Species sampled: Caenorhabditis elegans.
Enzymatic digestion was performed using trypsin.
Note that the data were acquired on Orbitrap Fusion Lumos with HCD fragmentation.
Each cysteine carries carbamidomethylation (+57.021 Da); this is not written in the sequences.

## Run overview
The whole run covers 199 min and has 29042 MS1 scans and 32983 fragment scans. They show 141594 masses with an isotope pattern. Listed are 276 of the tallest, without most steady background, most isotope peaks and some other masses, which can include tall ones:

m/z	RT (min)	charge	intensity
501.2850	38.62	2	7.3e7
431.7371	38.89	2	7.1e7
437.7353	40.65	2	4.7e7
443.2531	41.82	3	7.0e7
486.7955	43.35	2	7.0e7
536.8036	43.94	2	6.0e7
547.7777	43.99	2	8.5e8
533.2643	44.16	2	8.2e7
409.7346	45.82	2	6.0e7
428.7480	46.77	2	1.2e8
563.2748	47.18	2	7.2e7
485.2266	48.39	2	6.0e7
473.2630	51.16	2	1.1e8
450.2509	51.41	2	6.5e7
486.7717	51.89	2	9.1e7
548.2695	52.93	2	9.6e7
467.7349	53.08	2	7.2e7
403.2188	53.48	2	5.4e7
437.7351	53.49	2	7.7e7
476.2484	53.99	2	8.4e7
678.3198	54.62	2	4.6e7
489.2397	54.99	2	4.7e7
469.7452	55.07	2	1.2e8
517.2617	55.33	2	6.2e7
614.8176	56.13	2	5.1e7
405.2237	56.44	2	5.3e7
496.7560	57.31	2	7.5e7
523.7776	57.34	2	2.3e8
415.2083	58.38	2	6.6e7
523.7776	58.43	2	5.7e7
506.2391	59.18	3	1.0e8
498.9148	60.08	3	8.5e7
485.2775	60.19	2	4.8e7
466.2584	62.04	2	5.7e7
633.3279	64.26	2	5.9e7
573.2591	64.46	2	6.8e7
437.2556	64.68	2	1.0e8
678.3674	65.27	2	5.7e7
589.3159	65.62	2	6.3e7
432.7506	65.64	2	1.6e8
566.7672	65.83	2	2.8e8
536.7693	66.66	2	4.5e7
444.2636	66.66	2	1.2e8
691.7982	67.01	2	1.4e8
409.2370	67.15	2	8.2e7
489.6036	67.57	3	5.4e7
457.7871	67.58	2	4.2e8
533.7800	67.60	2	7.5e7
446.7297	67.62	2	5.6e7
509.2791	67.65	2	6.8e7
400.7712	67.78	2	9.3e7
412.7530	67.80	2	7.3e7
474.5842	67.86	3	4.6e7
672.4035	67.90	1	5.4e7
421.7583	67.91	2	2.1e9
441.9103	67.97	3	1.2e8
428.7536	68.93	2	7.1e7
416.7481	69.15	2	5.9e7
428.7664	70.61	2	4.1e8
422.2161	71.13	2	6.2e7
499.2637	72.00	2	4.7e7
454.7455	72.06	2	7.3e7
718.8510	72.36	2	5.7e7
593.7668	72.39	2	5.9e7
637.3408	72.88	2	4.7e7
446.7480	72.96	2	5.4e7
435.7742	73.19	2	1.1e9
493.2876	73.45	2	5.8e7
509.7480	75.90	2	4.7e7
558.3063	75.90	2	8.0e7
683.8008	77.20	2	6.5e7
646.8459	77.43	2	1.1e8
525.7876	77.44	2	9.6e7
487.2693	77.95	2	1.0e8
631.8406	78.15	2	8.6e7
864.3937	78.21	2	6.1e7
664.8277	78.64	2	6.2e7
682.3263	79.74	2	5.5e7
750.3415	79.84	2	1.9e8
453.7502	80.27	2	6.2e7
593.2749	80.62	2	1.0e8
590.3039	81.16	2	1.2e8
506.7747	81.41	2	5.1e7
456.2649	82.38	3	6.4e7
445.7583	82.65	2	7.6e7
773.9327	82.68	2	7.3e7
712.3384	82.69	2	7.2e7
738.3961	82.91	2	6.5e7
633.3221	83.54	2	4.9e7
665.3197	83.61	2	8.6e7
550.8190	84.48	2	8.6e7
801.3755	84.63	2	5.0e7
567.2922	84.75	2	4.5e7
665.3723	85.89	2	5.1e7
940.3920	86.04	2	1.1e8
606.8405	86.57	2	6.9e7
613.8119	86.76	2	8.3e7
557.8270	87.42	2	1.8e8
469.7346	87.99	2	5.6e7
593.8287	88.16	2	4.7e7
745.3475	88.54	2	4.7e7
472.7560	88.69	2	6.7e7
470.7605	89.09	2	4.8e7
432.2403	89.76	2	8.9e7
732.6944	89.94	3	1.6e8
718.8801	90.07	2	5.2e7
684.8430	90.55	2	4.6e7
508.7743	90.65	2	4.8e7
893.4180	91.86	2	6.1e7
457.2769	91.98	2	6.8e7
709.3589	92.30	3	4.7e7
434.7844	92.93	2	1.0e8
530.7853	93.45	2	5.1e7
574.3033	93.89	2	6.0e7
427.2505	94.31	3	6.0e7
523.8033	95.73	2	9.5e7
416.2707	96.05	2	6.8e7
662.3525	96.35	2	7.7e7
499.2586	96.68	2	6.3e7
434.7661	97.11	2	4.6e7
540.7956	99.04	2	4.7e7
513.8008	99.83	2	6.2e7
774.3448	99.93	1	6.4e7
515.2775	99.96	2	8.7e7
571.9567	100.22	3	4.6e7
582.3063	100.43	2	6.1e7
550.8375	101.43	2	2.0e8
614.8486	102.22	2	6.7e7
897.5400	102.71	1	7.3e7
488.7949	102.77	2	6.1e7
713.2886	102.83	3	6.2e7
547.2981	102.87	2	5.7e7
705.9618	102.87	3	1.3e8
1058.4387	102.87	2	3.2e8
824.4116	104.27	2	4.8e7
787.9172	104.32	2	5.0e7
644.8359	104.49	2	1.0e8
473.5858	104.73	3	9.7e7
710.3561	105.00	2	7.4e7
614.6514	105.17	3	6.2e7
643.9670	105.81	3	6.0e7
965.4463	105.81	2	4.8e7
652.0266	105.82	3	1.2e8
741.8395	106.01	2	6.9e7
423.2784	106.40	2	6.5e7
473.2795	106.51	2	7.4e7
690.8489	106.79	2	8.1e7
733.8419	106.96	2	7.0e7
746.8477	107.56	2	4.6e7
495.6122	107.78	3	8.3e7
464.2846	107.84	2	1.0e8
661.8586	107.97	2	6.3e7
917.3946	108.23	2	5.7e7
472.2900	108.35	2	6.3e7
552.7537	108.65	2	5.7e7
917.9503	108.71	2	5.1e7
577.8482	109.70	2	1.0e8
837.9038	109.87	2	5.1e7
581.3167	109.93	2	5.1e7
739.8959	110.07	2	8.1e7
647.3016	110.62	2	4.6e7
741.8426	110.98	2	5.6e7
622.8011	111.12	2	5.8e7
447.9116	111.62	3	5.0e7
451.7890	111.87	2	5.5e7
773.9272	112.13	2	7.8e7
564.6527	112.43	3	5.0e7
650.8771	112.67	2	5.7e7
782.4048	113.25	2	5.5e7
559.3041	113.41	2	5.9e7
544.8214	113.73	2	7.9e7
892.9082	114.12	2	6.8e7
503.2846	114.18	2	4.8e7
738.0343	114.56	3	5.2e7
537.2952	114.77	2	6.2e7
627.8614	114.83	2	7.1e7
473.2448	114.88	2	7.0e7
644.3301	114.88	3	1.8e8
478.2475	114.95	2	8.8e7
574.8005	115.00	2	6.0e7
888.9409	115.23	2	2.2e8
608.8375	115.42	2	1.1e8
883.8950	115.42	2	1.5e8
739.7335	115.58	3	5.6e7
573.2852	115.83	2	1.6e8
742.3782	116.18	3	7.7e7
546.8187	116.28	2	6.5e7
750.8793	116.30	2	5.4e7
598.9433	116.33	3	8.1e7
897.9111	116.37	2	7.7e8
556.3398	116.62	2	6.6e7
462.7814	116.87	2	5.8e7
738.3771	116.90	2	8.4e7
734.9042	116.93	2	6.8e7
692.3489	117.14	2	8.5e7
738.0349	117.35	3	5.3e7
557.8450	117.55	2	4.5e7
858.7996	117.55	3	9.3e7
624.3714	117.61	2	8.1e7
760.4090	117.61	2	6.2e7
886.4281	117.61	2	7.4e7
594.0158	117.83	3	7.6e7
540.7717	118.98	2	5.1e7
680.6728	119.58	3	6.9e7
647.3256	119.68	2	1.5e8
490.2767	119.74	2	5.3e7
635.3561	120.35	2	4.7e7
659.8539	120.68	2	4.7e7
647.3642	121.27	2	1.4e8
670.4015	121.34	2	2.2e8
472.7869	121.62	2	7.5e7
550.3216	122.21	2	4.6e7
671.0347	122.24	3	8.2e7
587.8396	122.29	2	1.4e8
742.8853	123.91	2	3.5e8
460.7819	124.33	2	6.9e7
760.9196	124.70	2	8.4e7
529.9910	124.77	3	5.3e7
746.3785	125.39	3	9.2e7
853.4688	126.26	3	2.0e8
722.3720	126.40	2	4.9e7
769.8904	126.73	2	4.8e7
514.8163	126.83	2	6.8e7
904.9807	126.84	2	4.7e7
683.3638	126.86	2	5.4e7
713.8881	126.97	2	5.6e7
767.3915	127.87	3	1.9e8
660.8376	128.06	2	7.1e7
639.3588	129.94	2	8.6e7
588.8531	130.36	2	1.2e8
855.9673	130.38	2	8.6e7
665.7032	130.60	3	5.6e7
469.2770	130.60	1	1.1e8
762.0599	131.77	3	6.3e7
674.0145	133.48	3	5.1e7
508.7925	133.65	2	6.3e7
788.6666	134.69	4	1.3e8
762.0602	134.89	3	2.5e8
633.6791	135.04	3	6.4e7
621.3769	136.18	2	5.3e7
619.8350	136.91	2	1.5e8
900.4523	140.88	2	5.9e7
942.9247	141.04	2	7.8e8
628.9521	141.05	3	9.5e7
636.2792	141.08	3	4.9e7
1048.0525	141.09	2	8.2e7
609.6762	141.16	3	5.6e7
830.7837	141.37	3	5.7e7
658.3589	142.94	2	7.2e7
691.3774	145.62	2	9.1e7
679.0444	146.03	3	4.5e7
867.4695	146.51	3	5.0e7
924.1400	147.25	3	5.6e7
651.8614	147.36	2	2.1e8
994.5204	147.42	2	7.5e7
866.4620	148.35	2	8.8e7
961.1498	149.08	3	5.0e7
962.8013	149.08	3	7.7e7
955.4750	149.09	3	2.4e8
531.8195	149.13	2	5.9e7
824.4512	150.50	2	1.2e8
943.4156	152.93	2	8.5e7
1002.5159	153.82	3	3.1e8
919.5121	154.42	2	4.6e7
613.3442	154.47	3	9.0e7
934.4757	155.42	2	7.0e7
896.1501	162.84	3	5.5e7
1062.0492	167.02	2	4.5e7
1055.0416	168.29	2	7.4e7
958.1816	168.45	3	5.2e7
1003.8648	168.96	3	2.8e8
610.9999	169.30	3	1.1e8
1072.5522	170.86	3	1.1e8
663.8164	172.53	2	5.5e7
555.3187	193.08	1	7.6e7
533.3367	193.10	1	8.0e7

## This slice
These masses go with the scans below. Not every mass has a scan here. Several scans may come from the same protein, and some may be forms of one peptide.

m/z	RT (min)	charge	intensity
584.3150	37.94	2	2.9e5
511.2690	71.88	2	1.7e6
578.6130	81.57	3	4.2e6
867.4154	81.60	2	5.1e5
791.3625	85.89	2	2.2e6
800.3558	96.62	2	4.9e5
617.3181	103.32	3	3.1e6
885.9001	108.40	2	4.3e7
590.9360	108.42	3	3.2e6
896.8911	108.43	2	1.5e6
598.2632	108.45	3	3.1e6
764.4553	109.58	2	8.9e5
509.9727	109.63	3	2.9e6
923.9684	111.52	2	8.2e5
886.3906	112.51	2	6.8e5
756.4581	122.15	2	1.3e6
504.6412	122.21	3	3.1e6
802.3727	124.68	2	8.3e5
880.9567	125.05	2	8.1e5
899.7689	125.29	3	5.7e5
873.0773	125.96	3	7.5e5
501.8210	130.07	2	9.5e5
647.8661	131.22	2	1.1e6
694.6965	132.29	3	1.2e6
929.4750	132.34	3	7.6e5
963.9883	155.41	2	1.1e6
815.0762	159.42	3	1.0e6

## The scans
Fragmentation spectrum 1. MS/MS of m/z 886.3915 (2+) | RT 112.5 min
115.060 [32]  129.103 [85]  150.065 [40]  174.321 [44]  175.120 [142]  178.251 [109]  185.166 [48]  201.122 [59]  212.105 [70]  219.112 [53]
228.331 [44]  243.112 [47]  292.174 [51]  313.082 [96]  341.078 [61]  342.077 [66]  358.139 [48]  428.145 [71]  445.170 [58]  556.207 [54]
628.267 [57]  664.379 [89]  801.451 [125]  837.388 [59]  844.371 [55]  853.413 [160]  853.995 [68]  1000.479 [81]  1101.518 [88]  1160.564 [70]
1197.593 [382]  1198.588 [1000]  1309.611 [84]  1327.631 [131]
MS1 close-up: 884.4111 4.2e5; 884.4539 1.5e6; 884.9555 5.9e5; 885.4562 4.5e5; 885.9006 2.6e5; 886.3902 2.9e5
Assignments: {"175.120": "y1", "853.413": "y7", "1000.479": "y8", "1101.518": "y9", "1198.588": "y10", "1327.631": "y11", "445.170": "b4", "1309.611": "y11-H2O", "428.145": "b4-NH3", "556.207": "b5-H2O", "243.112": "int. NQ", "358.139": "int. DNQ"}
Best match: SDNQEPTFSFTN[Deamidated]VER
Probability: 80%
Alternative assignments: anything else 20%
Source protein: Vitellogenin-6 (vit-6, P18948), if the peptide is right

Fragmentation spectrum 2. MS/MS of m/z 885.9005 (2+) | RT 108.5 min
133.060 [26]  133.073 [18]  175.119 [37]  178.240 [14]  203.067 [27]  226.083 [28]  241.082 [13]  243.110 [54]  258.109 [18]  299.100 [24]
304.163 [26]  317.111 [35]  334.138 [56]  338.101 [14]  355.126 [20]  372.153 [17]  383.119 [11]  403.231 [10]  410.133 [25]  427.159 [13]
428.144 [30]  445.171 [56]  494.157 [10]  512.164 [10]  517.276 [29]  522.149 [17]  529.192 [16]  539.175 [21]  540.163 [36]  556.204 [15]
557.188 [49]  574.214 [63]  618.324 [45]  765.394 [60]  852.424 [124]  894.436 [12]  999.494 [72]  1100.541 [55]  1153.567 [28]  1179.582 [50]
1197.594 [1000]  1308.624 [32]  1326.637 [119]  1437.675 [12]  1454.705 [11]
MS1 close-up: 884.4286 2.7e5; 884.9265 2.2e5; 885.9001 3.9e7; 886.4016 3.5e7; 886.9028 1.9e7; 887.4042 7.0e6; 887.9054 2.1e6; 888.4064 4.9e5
Assignments: {"175.119": "y1", "304.163": "y2", "403.231": "y3", "517.276": "y4", "618.324": "y5", "765.394": "y6", "852.424": "y7", "999.494": "y8", "1100.541": "y9", "1197.594": "y10", "1326.637": "y11", "1454.705": "y12", "203.067": "b2", "317.111": "b3", "445.171": "b4", "574.214": "b5", "1179.582": "y10-H2O", "1308.624": "y11-H2O", "1437.675": "y12-NH3", "299.100": "b3-H2O", "427.159": "b4-H2O", "428.144": "b4-NH3", "556.204": "b5-H2O", "557.188": "b5-NH3", "243.110": "int. NQ", "258.109": "int. QE", "372.153": "int. NQE"}
Best match: SDNQEPTFSFTNVER
Probability: 99%
Alternative assignments: none
Source protein: Vitellogenin-6 (vit-6, P18948)

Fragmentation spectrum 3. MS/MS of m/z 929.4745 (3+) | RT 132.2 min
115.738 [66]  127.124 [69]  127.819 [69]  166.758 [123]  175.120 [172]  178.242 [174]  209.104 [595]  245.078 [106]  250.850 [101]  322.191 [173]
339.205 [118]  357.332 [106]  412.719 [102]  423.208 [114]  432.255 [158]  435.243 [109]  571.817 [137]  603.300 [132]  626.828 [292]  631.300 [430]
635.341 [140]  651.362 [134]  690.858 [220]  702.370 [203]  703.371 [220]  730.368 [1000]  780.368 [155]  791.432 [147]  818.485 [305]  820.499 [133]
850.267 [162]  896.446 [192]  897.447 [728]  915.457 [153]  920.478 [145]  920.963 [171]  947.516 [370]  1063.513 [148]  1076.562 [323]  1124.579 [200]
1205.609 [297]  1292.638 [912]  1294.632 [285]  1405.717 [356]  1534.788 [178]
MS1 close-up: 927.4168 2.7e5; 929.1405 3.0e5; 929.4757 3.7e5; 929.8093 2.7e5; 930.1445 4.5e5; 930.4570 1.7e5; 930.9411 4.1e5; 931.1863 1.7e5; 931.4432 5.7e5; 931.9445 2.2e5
Assignments: none
Best match: no peptide assigned
Some peaks fit a peptide that may have been co-isolated: AHIDGHVPSPLQQLSEEESSIVGTVR/3 at m/z 929.14, with y1 175.120, b2 209.104, y4 432.255, b7 730.368, y9 947.516, y10 1076.562, b11 1124.579, y11 1205.609, y12 1292.638, y13 1405.717

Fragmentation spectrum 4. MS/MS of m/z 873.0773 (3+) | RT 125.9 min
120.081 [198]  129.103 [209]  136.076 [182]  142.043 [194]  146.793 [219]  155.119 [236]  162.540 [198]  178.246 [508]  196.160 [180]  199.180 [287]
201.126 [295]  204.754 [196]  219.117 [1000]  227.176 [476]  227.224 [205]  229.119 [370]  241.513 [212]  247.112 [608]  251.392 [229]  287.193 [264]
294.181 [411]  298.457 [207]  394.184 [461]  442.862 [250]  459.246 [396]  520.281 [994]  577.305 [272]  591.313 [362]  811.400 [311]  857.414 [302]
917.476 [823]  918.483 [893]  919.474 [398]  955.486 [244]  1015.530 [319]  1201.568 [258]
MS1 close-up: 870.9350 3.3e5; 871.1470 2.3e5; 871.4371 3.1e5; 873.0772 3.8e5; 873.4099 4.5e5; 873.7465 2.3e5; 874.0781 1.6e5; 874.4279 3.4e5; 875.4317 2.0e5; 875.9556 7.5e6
Assignments: {"294.181": "y2", "520.281": "y4", "591.313": "y5", "917.476": "y9", "459.246": "y9++", "227.176": "b2", "955.486": "b9", "129.103": "y1-H2O", "199.180": "a2", "120.081": "immonium F", "918.483": "y9 iso1"}
Best match: LLALADDNEEEEEVEPSAAAPEFK selected as M+1
Probability: 90%
Alternative assignments: none
Source protein: Zinc finger protein ZPR1 homolog (W03F9.1, O16999)

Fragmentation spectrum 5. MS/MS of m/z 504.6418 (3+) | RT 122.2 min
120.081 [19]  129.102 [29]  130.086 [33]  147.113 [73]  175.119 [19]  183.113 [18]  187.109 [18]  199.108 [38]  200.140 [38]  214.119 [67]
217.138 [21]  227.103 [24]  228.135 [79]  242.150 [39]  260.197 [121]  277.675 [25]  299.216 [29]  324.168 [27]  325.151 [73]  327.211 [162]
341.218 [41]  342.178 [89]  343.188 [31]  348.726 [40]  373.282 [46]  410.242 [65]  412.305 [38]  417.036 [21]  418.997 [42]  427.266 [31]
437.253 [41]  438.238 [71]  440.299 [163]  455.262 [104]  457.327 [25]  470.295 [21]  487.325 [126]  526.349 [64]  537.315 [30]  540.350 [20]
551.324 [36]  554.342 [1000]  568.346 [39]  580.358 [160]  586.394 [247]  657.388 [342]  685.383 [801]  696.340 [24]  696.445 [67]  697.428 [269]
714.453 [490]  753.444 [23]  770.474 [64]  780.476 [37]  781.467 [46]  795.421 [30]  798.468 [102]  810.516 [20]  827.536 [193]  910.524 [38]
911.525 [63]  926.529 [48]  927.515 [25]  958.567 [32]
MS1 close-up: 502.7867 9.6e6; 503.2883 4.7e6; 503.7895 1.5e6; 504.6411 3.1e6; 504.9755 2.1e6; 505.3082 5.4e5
Assignments: {"147.113": "y1", "260.197": "y2", "373.282": "y3", "487.325": "y4", "586.394": "y5", "714.453": "y6", "827.536": "y7", "327.211": "b3", "440.299": "b4", "554.342": "b5", "277.675": "b5++", "685.383": "b6", "798.468": "b7", "926.529": "b8", "129.102": "y1-H2O", "130.086": "y1-NH3", "470.295": "y4-NH3", "697.428": "y6-NH3", "810.516": "y7-NH3", "537.315": "b5-NH3", "299.216": "a3", "412.305": "a4", "526.349": "a5", "657.388": "a6", "770.474": "a7", "200.140": "int. IN-CO", "214.119": "int. VN", "228.135": "int. IN", "242.150": "int. LQ", "341.218": "int. LQV", "342.178": "int. QVN", "455.262": "int. LQVN"}
Best match: RAVINMLQVNILK
Probability: 99%
Alternative assignments: none
Source protein: Vitellogenin-6 (vit-6, P18948)

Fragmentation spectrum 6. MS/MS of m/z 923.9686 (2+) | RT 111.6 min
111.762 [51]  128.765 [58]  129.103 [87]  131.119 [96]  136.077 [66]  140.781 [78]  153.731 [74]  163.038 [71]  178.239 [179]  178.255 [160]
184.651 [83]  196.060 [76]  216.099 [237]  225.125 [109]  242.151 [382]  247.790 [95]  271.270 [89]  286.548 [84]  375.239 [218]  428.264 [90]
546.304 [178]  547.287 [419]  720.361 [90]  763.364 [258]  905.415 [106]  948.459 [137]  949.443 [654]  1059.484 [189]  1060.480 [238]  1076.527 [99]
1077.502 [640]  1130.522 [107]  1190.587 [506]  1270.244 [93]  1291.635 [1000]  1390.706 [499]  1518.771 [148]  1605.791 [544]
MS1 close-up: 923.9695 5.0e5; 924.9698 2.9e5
Assignments: {"375.239": "y3", "547.287": "y5", "763.364": "y7", "949.443": "y8", "1077.502": "y9", "1190.587": "y10", "1291.635": "y11", "1390.706": "y12", "1518.771": "y13", "1605.791": "y14", "242.151": "b2", "1059.484": "y9-H2O", "1060.480": "y9-NH3", "225.125": "b2-NH3", "216.099": "int. QS"}
Best match: LQSQVTLQWTDGN[Deamidated]TVR
Probability: 98%
Alternative assignments: none
Source protein: Vitellogenin-6 (vit-6, P18948)

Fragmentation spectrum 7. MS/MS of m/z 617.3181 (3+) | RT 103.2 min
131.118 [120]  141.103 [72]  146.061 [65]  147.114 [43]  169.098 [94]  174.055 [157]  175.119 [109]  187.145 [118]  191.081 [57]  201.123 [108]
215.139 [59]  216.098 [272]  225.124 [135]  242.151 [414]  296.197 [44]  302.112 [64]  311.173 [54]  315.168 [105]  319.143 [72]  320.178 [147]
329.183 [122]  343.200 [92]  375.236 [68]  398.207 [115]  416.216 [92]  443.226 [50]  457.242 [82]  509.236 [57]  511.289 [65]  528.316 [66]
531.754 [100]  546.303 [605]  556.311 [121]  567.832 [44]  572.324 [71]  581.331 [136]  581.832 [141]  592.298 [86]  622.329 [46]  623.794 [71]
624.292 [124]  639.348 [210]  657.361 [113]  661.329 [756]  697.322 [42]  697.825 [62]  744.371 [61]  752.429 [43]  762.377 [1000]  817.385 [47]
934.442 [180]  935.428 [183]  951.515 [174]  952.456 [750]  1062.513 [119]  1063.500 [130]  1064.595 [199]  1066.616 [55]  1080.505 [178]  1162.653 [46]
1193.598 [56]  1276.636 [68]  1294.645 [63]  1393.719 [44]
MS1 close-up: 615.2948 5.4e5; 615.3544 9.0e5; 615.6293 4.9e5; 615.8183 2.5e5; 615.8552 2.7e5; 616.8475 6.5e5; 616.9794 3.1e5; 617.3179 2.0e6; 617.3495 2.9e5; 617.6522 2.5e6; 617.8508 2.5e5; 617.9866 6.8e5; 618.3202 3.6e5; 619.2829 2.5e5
Against scan 6, the neutral mass is about 3.01 Da heavier. The peaks in common include that scan's b2 and y3. Shifted by that mass: that scan's y8 to 952.456, y9 to 1080.505, y10 to 1193.598, y11 to 1294.645, y12 to 1393.719.
Assignments: {"175.119": "y1", "375.236": "y3", "546.303": "y5", "661.329": "y6", "762.377": "y7", "952.456": "y8", "1080.505": "y9", "1193.598": "y10", "1294.645": "y11", "1393.719": "y12", "242.151": "b2", "329.183": "b3", "457.242": "b4", "556.311": "b5", "657.361": "b6", "744.371": "y7-H2O", "934.442": "y8-H2O", "935.428": "y8-NH3", "1062.513": "y9-H2O", "531.754": "y9-H2O++", "1276.636": "y11-H2O", "225.124": "b2-NH3", "311.173": "b3-H2O", "639.348": "b6-H2O", "752.429": "b7-H2O", "528.316": "a5", "187.145": "int. TL-CO", "201.123": "int. VT", "215.139": "int. TL", "216.098": "int. QS", "315.168": "int. SQV", "319.143": "int. QW[Trp->Kynurenin]", "343.200": "int. TLQ", "416.216": "int. SQVT", "443.226": "int. QSQV"}
Best match: LQSQVTLQW[Trp->Kynurenin]TDGNTVR
Probability: 90%
Alternative assignments: none
Source protein: Vitellogenin-6 (vit-6, P18948)

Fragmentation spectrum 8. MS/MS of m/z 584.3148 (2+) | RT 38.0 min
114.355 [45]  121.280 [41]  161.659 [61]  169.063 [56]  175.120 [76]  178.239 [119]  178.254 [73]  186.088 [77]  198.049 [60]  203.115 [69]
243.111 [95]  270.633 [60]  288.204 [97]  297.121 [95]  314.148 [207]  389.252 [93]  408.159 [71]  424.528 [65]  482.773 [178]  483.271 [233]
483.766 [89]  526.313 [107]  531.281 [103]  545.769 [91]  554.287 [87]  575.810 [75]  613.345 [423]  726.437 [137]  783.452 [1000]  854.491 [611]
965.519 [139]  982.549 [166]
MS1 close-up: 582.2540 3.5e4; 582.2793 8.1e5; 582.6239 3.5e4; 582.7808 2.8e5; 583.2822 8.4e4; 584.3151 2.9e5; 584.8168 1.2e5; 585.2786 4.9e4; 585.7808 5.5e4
Assignments: {"175.120": "y1", "288.204": "y2", "389.252": "y3", "526.313": "y4", "613.345": "y5", "726.437": "y6", "783.452": "y7", "854.491": "y8", "982.549": "y9", "186.088": "b2", "314.148": "b3", "965.519": "y9-NH3", "482.773": "y9-H2O++", "483.271": "y9-NH3++", "169.063": "b2-NH3", "297.121": "b3-NH3", "575.810": "precursor-NH3++", "243.111": "int. NQ"}
Best match: ANQAGLSHTIR
Probability: 99%
Alternative assignments: none
Source protein: Peptidase M16 N-terminal domain-containing protein (ucr-2.2, Q22370)

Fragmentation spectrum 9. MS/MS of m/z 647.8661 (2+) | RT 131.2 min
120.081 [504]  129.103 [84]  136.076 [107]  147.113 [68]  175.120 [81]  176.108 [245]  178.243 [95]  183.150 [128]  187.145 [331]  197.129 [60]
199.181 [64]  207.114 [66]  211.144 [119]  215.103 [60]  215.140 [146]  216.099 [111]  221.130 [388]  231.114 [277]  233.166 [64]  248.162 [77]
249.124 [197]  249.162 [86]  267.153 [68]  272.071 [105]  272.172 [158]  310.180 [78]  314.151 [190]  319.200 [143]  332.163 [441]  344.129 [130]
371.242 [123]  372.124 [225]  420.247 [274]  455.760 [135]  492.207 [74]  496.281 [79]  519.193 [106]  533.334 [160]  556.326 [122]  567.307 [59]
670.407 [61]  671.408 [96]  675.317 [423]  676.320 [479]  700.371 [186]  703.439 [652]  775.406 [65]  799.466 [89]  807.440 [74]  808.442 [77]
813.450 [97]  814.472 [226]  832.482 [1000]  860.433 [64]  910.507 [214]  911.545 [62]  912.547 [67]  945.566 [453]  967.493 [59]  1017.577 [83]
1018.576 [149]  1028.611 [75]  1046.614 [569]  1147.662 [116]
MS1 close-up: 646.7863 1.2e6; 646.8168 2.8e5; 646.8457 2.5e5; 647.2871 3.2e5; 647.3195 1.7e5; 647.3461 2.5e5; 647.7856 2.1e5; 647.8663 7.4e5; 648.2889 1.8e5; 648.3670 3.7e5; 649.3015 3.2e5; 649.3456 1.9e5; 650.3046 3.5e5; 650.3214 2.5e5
Assignments: {"147.113": "y1", "248.162": "y2", "319.200": "y3", "420.247": "y4", "533.334": "y5", "703.439": "y7", "832.482": "y8", "945.566": "y9", "1046.614": "y10", "1147.662": "y11", "249.124": "b2", "129.103": "y1-H2O", "814.472": "y8-H2O", "1028.611": "y10-H2O", "231.114": "b2-H2O", "332.163": "b3-H2O", "221.130": "a2", "187.145": "int. TI-CO", "197.129": "int. TI-H2O", "215.140": "int. TI", "120.081": "immonium F"}
Best match: FTTIEGLLTATK
Probability: 99%
Alternative assignments: none
Source protein: Zinc finger protein ZPR1 homolog (W03F9.1, O16999)

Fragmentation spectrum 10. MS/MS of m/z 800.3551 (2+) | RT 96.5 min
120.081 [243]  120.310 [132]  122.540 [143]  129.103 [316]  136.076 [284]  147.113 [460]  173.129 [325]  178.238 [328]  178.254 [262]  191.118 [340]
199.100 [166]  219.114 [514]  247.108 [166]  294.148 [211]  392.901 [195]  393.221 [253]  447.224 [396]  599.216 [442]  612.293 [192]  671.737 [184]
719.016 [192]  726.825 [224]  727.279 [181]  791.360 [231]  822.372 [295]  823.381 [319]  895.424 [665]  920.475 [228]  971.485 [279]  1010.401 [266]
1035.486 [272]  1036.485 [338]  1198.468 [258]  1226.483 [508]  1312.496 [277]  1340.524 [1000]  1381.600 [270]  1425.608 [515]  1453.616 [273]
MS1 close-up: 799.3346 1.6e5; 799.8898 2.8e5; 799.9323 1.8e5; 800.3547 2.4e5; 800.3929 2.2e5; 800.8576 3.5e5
Assignments: {"147.113": "y1", "1381.600": "y11", "726.825": "y12++", "219.114": "b2", "599.216": "b5", "727.279": "b6", "1010.401": "b8", "1226.483": "b10", "1340.524": "b11", "1453.616": "b12", "129.103": "y1-H2O", "191.118": "a2", "1425.608": "a12", "791.360": "precursor-H2O++", "120.081": "immonium F"}
Best match: FAENDQPWSENIK and a sodium ion in place of a proton (+21.982 Da), position not fixed by the fragments
Probability: 90%
Alternative assignments: none
Source protein: Vitellogenin-6 (vit-6, P18948)

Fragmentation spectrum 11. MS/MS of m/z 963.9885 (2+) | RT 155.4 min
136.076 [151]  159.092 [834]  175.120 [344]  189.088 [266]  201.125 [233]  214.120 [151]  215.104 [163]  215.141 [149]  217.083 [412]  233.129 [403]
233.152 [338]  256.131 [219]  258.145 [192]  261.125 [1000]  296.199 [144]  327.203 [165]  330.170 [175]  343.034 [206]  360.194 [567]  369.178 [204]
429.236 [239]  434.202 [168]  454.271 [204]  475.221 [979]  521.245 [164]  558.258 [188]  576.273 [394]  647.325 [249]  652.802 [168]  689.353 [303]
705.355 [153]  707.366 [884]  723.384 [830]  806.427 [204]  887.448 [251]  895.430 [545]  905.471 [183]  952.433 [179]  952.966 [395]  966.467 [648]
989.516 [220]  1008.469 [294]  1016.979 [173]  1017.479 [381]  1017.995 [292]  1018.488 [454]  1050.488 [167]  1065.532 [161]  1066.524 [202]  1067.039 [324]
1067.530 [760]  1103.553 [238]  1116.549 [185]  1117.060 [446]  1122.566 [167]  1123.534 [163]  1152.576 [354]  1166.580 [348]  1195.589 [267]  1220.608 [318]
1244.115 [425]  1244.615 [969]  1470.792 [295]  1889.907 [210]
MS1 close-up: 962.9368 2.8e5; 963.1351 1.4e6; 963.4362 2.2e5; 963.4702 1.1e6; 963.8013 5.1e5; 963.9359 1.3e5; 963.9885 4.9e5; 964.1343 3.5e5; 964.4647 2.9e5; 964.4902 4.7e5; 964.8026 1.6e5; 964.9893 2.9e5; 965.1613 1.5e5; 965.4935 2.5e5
Assignments: {"233.152": "y2", "707.366": "y6", "806.427": "y7", "201.125": "b2", "905.471": "b9", "1220.608": "b12", "215.141": "y2-H2O", "330.170": "y3-H2O", "429.236": "y4-H2O", "689.353": "y6-H2O", "296.199": "b3-H2O", "454.271": "b5-H2O", "887.448": "b9-H2O", "1103.553": "b11-H2O", "136.076": "immonium Y"}
Best match: LSLASYGNVSEVPYVDTL
Probability: 90%
Alternative assignments: none
Source protein: Peptidase M16 N-terminal domain-containing protein (ucr-2.2, Q22370)

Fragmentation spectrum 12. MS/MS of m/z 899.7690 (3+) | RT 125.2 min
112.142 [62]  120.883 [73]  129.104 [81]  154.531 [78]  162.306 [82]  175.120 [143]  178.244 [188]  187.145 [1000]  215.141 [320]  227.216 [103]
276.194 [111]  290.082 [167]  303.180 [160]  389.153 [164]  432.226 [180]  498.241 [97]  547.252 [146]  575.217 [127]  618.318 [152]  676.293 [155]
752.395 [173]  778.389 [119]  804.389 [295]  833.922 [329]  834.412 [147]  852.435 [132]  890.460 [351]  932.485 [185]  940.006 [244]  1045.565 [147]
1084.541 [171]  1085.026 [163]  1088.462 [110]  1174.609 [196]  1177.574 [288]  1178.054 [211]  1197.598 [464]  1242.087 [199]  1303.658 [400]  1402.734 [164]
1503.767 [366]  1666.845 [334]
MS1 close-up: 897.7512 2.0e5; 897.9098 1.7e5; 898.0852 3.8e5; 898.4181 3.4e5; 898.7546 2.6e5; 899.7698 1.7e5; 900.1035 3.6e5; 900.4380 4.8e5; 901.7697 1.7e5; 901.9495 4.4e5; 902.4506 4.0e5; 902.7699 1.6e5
Assignments: {"175.120": "y1", "303.180": "y2", "432.226": "y3", "547.252": "y4", "676.293": "y5", "804.389": "y6", "932.485": "y7", "1045.565": "y8", "1174.609": "y9", "1303.658": "y10", "1402.734": "y11", "1503.767": "y12", "752.395": "y12++", "1666.845": "y13", "833.922": "y13++", "890.460": "y14++", "940.006": "y15++", "1084.541": "y17++", "1177.574": "y19++", "1242.087": "y20++", "215.141": "b2", "187.145": "a2", "290.082": "int. EC", "389.153": "int. CEV"}
Best match: TLEGECEVLYTVEEIKKEDEQR
Probability: 99%
Alternative assignments: none
Source protein: Vitellogenin-6 (vit-6, P18948)

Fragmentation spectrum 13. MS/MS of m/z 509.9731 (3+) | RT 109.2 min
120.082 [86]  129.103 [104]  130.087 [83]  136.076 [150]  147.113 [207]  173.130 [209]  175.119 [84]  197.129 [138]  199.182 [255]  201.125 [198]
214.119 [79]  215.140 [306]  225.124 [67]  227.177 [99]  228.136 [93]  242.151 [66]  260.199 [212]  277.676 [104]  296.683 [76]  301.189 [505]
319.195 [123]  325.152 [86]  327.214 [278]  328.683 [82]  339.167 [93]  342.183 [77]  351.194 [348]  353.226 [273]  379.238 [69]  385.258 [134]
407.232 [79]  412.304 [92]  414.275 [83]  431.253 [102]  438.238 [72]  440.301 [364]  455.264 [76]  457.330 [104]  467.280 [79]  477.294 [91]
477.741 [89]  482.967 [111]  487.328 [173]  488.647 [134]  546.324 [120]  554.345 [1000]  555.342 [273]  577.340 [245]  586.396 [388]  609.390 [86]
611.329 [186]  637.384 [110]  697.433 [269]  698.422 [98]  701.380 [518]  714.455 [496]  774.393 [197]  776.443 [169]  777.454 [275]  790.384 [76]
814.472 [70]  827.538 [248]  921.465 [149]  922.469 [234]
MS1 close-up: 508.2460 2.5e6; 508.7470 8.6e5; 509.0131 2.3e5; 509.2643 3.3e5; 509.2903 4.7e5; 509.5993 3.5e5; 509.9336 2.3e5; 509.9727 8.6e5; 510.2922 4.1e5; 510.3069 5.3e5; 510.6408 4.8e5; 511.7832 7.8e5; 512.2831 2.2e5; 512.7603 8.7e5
Compared with scan 5, the neutral mass is about 15.99 Da heavier. Shared peaks include scan 5's b5, b5++, y1, y2, y4, y5, y6 and y7. Shifted by that mass: scan 5's b6 to 701.380, b7 to 814.472.
Assignments: {"147.113": "y1", "260.199": "y2", "487.328": "y4", "586.396": "y5", "714.455": "y6", "827.538": "y7", "414.275": "y7++", "327.214": "b3", "440.301": "b4", "554.345": "b5", "277.676": "b5++", "701.380": "b6", "351.194": "b6++", "814.472": "b7", "129.103": "y1-H2O", "130.087": "y1-NH3", "697.433": "y6-NH3", "637.384": "b6-CH4SO", "412.304": "a4", "488.647": "precursor-CH4SO+++", "199.182": "int. IL-CO", "214.119": "int. VN", "227.177": "int. IL", "228.136": "int. IN", "242.151": "int. LQ", "455.264": "int. LQVN"}
Best match: RAVINM[Oxidation]LQVNILK
Probability: 99%
Alternative assignments: none
Source protein: Vitellogenin-6 (vit-6, P18948)

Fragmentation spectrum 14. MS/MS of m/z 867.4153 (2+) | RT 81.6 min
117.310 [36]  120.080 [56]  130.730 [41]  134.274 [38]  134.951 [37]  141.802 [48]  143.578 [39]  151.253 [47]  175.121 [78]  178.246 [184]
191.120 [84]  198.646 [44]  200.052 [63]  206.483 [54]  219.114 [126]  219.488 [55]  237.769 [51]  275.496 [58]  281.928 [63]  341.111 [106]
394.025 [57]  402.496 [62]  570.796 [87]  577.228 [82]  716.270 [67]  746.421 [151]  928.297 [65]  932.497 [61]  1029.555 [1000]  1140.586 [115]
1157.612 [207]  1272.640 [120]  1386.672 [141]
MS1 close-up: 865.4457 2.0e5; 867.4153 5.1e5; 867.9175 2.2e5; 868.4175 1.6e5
Assignments: {"175.121": "y1", "746.421": "y6", "932.497": "y7", "1029.555": "y8", "1157.612": "y9", "1272.640": "y10", "1386.672": "y11", "219.114": "b2", "577.228": "b5", "1140.586": "y9-NH3", "570.796": "y9-NH3++", "191.120": "a2", "120.080": "immonium F"}
Best match: FAENDQPWSENIKR
Probability: 99%
Alternative assignments: none
Source protein: Vitellogenin-6 (vit-6, P18948)

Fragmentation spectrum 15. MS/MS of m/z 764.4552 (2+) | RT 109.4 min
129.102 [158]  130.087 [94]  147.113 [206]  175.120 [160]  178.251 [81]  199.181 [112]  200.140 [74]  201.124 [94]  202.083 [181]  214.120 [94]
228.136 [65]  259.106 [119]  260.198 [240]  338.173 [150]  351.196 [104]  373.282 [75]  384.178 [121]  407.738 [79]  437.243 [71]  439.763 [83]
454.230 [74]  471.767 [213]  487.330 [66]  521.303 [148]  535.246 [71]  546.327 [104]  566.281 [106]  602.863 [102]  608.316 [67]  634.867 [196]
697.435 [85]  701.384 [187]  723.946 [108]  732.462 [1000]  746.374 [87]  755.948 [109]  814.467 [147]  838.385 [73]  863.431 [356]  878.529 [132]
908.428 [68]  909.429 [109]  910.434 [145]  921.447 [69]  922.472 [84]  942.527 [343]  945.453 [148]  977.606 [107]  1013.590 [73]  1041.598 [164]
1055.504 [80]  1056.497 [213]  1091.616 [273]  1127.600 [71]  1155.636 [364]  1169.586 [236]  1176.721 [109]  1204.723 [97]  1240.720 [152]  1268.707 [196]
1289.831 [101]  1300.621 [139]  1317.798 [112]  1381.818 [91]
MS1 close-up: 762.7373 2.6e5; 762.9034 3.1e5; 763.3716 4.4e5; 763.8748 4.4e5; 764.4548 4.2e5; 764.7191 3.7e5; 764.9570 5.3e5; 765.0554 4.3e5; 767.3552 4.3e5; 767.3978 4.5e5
Same neutral mass as scan 13, in a different charge state and at about the same time. Recurring here: scan 13's b6, b6++, b7, y1, y2 and y4.
Assignments: {"147.113": "y1", "260.198": "y2", "373.282": "y3", "487.330": "y4", "701.384": "b6", "351.196": "b6++", "814.467": "b7", "407.738": "b7++", "942.527": "b8", "471.767": "b8++", "1041.598": "b9", "521.303": "b9++", "1155.636": "b10", "1268.707": "b11", "634.867": "b11++", "1381.818": "b12", "129.102": "y1-H2O", "130.087": "y1-NH3", "697.435": "y6-NH3", "878.529": "b8-CH4SO", "1204.723": "b11-CH4SO", "732.462": "precursor-CH4SO++", "755.948": "precursor-NH3++"}
Best match: RAVINM[Oxidation]LQVNILK
Probability: 99%
Alternative assignments: none
Source protein: Vitellogenin-6 (vit-6, P18948)

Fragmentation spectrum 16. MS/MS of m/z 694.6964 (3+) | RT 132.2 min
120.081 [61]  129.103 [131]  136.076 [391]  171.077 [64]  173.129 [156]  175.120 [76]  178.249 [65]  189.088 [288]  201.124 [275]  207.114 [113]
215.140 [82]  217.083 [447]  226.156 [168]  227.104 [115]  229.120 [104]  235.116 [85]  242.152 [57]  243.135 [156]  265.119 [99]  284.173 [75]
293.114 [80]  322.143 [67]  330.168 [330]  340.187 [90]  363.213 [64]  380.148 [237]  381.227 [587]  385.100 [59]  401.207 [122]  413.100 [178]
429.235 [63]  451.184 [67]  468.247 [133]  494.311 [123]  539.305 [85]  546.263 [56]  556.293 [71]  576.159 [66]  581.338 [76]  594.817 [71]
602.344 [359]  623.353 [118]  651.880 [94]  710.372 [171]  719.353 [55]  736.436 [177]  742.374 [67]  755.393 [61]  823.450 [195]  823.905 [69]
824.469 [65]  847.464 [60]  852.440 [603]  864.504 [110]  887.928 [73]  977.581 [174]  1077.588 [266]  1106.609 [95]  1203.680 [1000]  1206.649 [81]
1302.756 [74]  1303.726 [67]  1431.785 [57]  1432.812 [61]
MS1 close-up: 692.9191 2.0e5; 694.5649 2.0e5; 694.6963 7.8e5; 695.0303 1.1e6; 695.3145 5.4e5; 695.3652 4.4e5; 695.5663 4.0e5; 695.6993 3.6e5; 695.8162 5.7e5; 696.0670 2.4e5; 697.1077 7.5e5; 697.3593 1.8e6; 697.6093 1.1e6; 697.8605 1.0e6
Assignments: {"284.173": "y2", "381.227": "y3", "494.311": "y4", "623.353": "y5", "736.436": "y6", "864.504": "y7", "977.581": "y8", "1203.680": "y10", "602.344": "y10++", "1302.756": "y11", "651.880": "y11++", "1431.785": "y12", "217.083": "b2", "380.148": "b3", "451.184": "b4", "129.103": "y1-H2O", "363.213": "y3-H2O", "847.464": "y7-NH3", "189.088": "a2", "173.129": "int. SI-CO", "201.124": "int. SI", "215.140": "int. IE-CO", "227.104": "int. PE", "229.120": "int. EV", "242.152": "int. LQ", "243.135": "int. IE", "265.119": "int. EY-CO", "293.114": "int. EY", "322.143": "int. YAS", "330.168": "int. SIE", "340.187": "int. PEL", "401.207": "int. ASIE", "429.235": "int. SIEV", "468.247": "int. PELQ", "710.372": "int. PELQLE", "136.076": "immonium Y"}
Best match: SEYASIEVPELQLEIPHK
Probability: 99%
Alternative assignments: none
Source protein: Zinc finger protein ZPR1 homolog (W03F9.1, O16999)

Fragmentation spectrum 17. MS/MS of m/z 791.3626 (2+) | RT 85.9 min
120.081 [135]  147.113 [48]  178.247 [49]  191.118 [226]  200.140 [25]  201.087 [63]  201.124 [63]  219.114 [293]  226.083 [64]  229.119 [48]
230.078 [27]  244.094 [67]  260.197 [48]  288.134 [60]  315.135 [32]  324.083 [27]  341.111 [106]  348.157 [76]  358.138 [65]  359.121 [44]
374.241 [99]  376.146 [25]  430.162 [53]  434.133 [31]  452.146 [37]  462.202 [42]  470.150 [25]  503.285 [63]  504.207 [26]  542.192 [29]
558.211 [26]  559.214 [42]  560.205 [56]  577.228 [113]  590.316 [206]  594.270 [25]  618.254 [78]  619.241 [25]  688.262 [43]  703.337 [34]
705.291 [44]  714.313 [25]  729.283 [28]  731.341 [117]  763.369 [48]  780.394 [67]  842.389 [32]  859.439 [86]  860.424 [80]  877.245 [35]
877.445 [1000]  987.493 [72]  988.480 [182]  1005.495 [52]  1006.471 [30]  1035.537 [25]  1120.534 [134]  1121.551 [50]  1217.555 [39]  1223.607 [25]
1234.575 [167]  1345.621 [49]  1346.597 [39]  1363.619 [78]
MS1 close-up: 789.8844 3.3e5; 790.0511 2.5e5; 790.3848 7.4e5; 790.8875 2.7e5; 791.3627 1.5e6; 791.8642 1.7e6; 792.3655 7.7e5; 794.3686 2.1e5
Compared with scan 10, the neutral mass is about 17.98 Da lighter. Recurring here: that scan's b2 and y1. Shifted by that mass: that scan's y11 to 1363.619.
Assignments: {"147.113": "y1", "260.197": "y2", "374.241": "y3", "503.285": "y4", "590.316": "y5", "780.394": "y6", "877.445": "y7", "1120.534": "y9", "1234.575": "y10", "1363.619": "y11", "219.114": "b2", "348.157": "b3", "462.202": "b4", "577.228": "b5", "705.291": "b6", "763.369": "y6-NH3", "859.439": "y7-H2O", "860.424": "y7-NH3", "987.493": "y8-H2O", "988.480": "y8-NH3", "1217.555": "y10-NH3", "1346.597": "y11-NH3", "559.214": "b5-H2O", "560.205": "b5-NH3", "688.262": "b6-NH3", "191.118": "a2", "201.087": "int. AE", "226.083": "int. EN-H2O", "230.078": "int. ND", "244.094": "int. EN", "288.134": "int. PW[Trp->Kynurenin]", "341.111": "int. END-H2O", "358.138": "int. NDQ", "359.121": "int. END", "618.254": "int. PW[Trp->Kynurenin]SEN", "731.341": "int. PW[Trp->Kynurenin]SENI", "120.081": "immonium F"}
Best match: FAENDQPW[Trp->Kynurenin]SENIK
Probability: 90%
Alternative assignments: none
Source protein: Vitellogenin-6 (vit-6, P18948)

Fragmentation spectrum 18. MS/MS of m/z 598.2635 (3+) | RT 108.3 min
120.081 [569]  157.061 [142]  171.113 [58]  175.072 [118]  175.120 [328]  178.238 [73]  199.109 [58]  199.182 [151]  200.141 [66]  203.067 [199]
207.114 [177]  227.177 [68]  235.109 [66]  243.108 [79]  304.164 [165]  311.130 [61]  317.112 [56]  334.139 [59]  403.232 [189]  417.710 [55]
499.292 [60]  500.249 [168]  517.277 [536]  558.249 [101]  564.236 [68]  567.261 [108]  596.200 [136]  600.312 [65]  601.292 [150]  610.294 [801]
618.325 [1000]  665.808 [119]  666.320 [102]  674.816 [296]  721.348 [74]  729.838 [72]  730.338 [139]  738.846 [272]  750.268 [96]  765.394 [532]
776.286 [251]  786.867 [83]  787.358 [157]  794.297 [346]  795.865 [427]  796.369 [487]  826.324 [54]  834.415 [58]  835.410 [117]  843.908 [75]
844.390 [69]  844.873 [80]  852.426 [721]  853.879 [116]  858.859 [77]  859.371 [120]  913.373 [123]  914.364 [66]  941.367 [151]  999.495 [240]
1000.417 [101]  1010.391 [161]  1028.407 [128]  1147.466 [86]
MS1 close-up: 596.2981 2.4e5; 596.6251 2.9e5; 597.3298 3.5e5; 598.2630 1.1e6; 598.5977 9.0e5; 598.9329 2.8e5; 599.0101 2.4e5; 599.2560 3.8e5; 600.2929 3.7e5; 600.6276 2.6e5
Relative to scan 2, the neutral mass is about 21.98 Da heavier. The peaks in common include scan 2's y1, y2, y3, y4, y5, y6, y7 and y8. Moved by the same mass: that scan's b5 to 596.200.
Assignments: {"175.120": "y1", "304.164": "y2", "403.232": "y3", "517.277": "y4", "618.325": "y5", "765.394": "y6", "852.426": "y7", "999.495": "y8", "500.249": "y8++", "674.816": "y11++", "738.846": "y12++", "795.865": "y13++", "203.067": "b2", "317.112": "b3", "596.200": "b5", "794.297": "b7", "941.367": "b8", "1028.407": "b9", "600.312": "y5-H2O", "834.415": "y7-H2O", "417.710": "y7-H2O++", "665.808": "y11-H2O++", "729.838": "y12-H2O++", "730.338": "y12-NH3++", "786.867": "y13-H2O++", "787.358": "y13-NH3++", "844.873": "y14-NH3++", "776.286": "b7-H2O", "1010.391": "b9-H2O", "175.072": "a2", "913.373": "a8", "171.113": "int. PT-CO", "199.109": "int. PT", "207.114": "int. FS-CO", "235.109": "int. FS", "243.108": "int. NQ", "120.081": "immonium F", "796.369": "y13++ iso1"}
Best match: SDNQEPTFSFTNVER and a sodium ion in place of a proton (+21.982 Da), position not fixed by the fragments
Probability: 90%
Alternative assignments: none
Source protein: Vitellogenin-6 (vit-6, P18948)

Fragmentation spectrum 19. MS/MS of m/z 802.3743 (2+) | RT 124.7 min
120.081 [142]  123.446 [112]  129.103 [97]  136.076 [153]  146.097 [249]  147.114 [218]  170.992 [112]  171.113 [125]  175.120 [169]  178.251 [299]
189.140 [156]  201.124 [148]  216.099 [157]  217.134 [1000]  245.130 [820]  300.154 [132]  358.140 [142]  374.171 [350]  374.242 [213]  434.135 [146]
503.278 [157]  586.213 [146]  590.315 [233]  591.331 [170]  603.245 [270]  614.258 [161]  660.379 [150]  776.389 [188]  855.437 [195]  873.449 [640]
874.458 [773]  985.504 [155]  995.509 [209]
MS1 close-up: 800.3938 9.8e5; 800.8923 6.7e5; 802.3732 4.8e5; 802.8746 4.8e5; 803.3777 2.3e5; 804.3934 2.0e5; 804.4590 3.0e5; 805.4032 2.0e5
Compared with scan 17, this peptide measures about 22.02 Da heavier. Shared peaks include scan 17's y1, y3, y4 and y5.
Assignments: {"147.114": "y1", "374.242": "y3", "503.278": "y4", "590.315": "y5", "776.389": "y6", "873.449": "y7", "245.130": "b2", "374.171": "b3", "603.245": "b5", "129.103": "y1-H2O", "855.437": "y7-H2O", "586.213": "b5-NH3", "146.097": "a1", "217.134": "a2", "614.258": "int. PWSEN", "120.081": "immonium F"}
Best match: [Delta:H(2)C(2)]-FAENDQPWSENIK
Probability: 90%
Alternative assignments: none
Source protein: Vitellogenin-6 (vit-6, P18948)

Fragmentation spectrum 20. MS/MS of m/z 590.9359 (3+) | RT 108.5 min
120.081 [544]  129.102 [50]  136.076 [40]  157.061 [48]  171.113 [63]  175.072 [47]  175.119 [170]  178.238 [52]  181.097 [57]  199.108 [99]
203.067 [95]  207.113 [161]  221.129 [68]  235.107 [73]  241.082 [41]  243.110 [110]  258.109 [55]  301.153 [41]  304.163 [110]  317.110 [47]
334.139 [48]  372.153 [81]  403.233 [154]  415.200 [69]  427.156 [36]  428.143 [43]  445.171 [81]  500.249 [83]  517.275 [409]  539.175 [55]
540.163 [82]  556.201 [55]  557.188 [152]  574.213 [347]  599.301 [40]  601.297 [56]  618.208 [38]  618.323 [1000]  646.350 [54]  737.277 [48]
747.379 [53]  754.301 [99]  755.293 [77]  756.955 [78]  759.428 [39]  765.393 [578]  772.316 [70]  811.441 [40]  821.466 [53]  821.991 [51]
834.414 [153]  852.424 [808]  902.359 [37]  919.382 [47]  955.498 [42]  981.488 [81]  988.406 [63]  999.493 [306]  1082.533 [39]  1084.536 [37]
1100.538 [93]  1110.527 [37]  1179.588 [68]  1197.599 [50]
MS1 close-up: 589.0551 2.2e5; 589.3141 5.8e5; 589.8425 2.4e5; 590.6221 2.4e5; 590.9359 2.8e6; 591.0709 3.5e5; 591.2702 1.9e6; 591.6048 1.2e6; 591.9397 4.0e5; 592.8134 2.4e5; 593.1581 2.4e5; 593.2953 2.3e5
The same neutral mass as scan 2, at another charge and at about the same time. Shared peaks include scan 2's y3, y4, y5, y6, y7, y8, y9 and y10.
Assignments: {"175.119": "y1", "304.163": "y2", "403.233": "y3", "517.275": "y4", "618.323": "y5", "765.393": "y6", "852.424": "y7", "999.493": "y8", "500.249": "y8++", "1100.538": "y9", "1197.599": "y10", "599.301": "y10++", "203.067": "b2", "317.110": "b3", "445.171": "b4", "574.213": "b5", "772.316": "b7", "919.382": "b8", "601.297": "y5-NH3", "301.153": "y5-NH3++", "747.379": "y6-H2O", "834.414": "y7-H2O", "981.488": "y8-H2O", "1082.533": "y9-H2O", "1179.588": "y10-H2O", "427.156": "b4-H2O", "428.143": "b4-NH3", "556.201": "b5-H2O", "557.188": "b5-NH3", "754.301": "b7-H2O", "755.293": "b7-NH3", "902.359": "b8-NH3", "988.406": "b9-H2O", "175.072": "a2", "171.113": "int. PT-CO", "181.097": "int. PT-H2O", "199.108": "int. PT", "207.113": "int. FS-CO", "235.107": "int. FS", "243.110": "int. NQ", "258.109": "int. QE", "372.153": "int. NQE", "120.081": "immonium F"}
Best match: SDNQEPTFSFTNVER
Probability: 99%
Alternative assignments: none
Source protein: Vitellogenin-6 (vit-6, P18948)

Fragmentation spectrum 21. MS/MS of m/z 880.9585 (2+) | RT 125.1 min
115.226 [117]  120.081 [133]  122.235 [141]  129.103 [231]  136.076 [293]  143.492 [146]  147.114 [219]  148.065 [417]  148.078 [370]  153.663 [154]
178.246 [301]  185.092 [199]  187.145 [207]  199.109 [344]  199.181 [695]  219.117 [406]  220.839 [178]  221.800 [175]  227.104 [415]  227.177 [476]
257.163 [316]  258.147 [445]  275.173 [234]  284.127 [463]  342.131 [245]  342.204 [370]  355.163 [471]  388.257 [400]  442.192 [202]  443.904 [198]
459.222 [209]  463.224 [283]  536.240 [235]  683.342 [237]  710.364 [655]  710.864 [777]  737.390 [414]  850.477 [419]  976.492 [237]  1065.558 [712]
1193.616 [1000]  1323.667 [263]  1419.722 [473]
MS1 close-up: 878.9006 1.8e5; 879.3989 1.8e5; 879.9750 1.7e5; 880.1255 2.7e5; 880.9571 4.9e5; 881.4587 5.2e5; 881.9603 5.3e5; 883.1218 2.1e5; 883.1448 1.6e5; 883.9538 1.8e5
Assignments: {"147.114": "y1", "275.173": "y2", "388.257": "y3", "737.390": "y6", "850.477": "y7", "1065.558": "y9", "1193.616": "y11", "1419.722": "y13", "710.364": "y13++", "227.177": "b2", "342.204": "b3", "129.103": "y1-H2O", "257.163": "y2-H2O", "258.147": "y2-NH3", "199.181": "a2", "199.109": "int. PE-CO", "227.104": "int. PE", "284.127": "int. PEG", "342.131": "int. DPE", "355.163": "int. PEGA", "442.192": "int. PEGAS", "463.224": "int. IDAY", "136.076": "immonium Y", "710.864": "y13++ iso1"}
Best match: LLDPEGASQIDAYLQK
Probability: 99%
Alternative assignments: none
Source protein: Zinc finger protein ZPR1 homolog (W03F9.1, O16999)

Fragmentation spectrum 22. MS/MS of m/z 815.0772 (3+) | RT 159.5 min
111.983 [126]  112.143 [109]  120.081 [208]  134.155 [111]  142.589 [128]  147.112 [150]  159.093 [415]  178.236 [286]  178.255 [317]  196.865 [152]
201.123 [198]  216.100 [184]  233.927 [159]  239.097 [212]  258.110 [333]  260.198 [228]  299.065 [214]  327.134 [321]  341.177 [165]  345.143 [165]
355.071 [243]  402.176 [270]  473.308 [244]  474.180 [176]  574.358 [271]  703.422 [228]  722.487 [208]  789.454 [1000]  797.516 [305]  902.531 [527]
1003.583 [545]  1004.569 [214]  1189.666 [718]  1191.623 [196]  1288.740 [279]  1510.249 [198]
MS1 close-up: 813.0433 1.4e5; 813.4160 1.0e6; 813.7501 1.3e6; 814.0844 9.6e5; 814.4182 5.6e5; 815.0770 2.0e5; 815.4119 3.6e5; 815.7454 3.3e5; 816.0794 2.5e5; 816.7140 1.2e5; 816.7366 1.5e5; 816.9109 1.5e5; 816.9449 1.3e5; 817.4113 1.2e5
Assignments: {"147.112": "y1", "260.198": "y2", "473.308": "y5", "574.358": "y6", "789.454": "y8", "902.531": "y9", "1003.583": "y10", "1189.666": "y11", "1288.740": "y12", "345.143": "b3", "474.180": "b4", "327.134": "b3-H2O", "201.123": "int. TV", "216.100": "int. NT", "258.110": "int. QE", "120.081": "immonium F", "159.093": "immonium W"}
Best match: DTQEYFGNTVVWTLSQTGGVLK
Probability: 99%
Alternative assignments: none
Source protein: Peptidase M16 N-terminal domain-containing protein (ucr-2.2, Q22370)

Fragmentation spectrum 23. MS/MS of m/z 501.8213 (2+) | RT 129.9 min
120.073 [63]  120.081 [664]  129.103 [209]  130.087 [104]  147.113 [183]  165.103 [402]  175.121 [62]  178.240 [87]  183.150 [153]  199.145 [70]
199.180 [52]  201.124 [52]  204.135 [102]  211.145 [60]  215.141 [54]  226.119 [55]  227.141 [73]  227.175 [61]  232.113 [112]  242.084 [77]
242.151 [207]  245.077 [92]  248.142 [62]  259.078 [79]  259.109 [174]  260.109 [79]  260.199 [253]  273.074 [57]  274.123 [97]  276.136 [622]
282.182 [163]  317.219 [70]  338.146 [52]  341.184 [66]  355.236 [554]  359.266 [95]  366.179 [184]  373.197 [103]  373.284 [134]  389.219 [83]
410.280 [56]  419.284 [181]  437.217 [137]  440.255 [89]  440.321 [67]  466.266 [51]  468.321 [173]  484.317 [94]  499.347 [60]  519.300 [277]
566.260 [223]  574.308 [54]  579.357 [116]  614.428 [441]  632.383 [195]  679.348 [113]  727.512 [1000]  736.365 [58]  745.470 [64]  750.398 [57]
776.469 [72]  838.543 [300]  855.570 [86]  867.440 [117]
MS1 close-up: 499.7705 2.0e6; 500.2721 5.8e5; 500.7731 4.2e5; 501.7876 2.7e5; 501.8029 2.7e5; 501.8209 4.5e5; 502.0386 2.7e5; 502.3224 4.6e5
Assignments: {"147.113": "y1", "260.199": "y2", "373.284": "y3", "614.428": "y5", "727.512": "y6", "855.570": "y7", "276.136": "b2", "389.219": "b3", "129.103": "y1-H2O", "130.087": "y1-NH3", "484.317": "y4-NH3", "838.543": "y7-NH3", "259.109": "b2-NH3", "248.142": "a2", "199.180": "int. II-CO", "227.175": "int. II", "242.151": "int. QI", "355.236": "int. QII", "468.321": "int. IIQI", "120.081": "immonium F"}
Best match: FQIIQILK
Probability: 99%
Alternative assignments: none
Source protein: Putative serine protease pcp-1 (pcp-1, P34610)
Apparently also in the isolation window: DIHAEIGNKPIALLCVLK/4 at m/z 501.79, with y3 359.266, b3 366.179, b4 437.217, y4 519.300, b5 566.260, y5 632.383, b6 679.348, b7 736.365, y6 745.470

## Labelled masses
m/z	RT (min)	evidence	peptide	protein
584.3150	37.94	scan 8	ANQAGLSHTIR	ucr-2.2
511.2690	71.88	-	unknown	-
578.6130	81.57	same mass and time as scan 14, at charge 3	FAENDQPWSENIKR	vit-6
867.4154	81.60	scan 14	FAENDQPWSENIKR	vit-6
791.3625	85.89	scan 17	FAENDQPW[Trp->Kynurenin]SENIK	vit-6
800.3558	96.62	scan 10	FAENDQPWSENIK plus a sodium ion in place of a proton (+21.982 Da), site not determined	vit-6
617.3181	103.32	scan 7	LQSQVTLQW[Trp->Kynurenin]TDGNTVR	vit-6
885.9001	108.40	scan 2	SDNQEPTFSFTNVER	vit-6
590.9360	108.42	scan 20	SDNQEPTFSFTNVER	vit-6
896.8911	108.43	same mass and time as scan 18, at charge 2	SDNQEPTFSFTNVER + a sodium ion in place of a proton (+21.982 Da) (site open)	vit-6
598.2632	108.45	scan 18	SDNQEPTFSFTNVER and a sodium ion in place of a proton (+21.982 Da), position not fixed by the fragments	vit-6
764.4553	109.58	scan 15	RAVINM[Oxidation]LQVNILK	vit-6
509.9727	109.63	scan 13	RAVINM[Oxidation]LQVNILK	vit-6
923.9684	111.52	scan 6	LQSQVTLQWTDGN[Deamidated]TVR	vit-6
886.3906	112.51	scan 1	SDNQEPTFSFTN[Deamidated]VER (uncertain)	vit-6, if the peptide is right
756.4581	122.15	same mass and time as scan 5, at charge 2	RAVINMLQVNILK	vit-6
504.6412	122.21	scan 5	RAVINMLQVNILK	vit-6
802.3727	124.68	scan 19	[Delta:H(2)C(2)]-FAENDQPWSENIK	vit-6
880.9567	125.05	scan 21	LLDPEGASQIDAYLQK	W03F9.1
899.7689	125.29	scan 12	TLEGECEVLYTVEEIKKEDEQR	vit-6
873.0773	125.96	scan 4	LLALADDNEEEEEVEPSAAAPEFK selected as M+1	W03F9.1
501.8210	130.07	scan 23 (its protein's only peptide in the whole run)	FQIIQILK	pcp-1 (rests on one peptide)
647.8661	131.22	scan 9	FTTIEGLLTATK	W03F9.1
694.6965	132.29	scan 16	SEYASIEVPELQLEIPHK	W03F9.1
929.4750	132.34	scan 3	unknown	-
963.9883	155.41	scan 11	LSLASYGNVSEVPYVDTL	ucr-2.2
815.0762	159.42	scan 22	DTQEYFGNTVVWTLSQTGGVLK	ucr-2.2

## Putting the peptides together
- Scans 2, 5, 6, 7, 10, 12, 13, 14, 15, 17, 18, 19 and 20: 6 peptides of Vitellogenin-6 (vit-6, P18948). These scans cover residues 64-79, 137-162 and 172-208 of its 1651 residues. Scan 1 may belong here too.
- Scans 4, 9, 16 and 21: 4 peptides of Zinc finger protein ZPR1 homolog (W03F9.1, O16999). These scans cover residues 97-114, 143-158, 208-231 and 339-350 of its 455 residues.
- Scans 8, 11 and 22: 3 peptides of Peptidase M16 N-terminal domain-containing protein (ucr-2.2, Q22370). These scans cover residues 58-68, 74-95 and 405-422 of its 422 residues.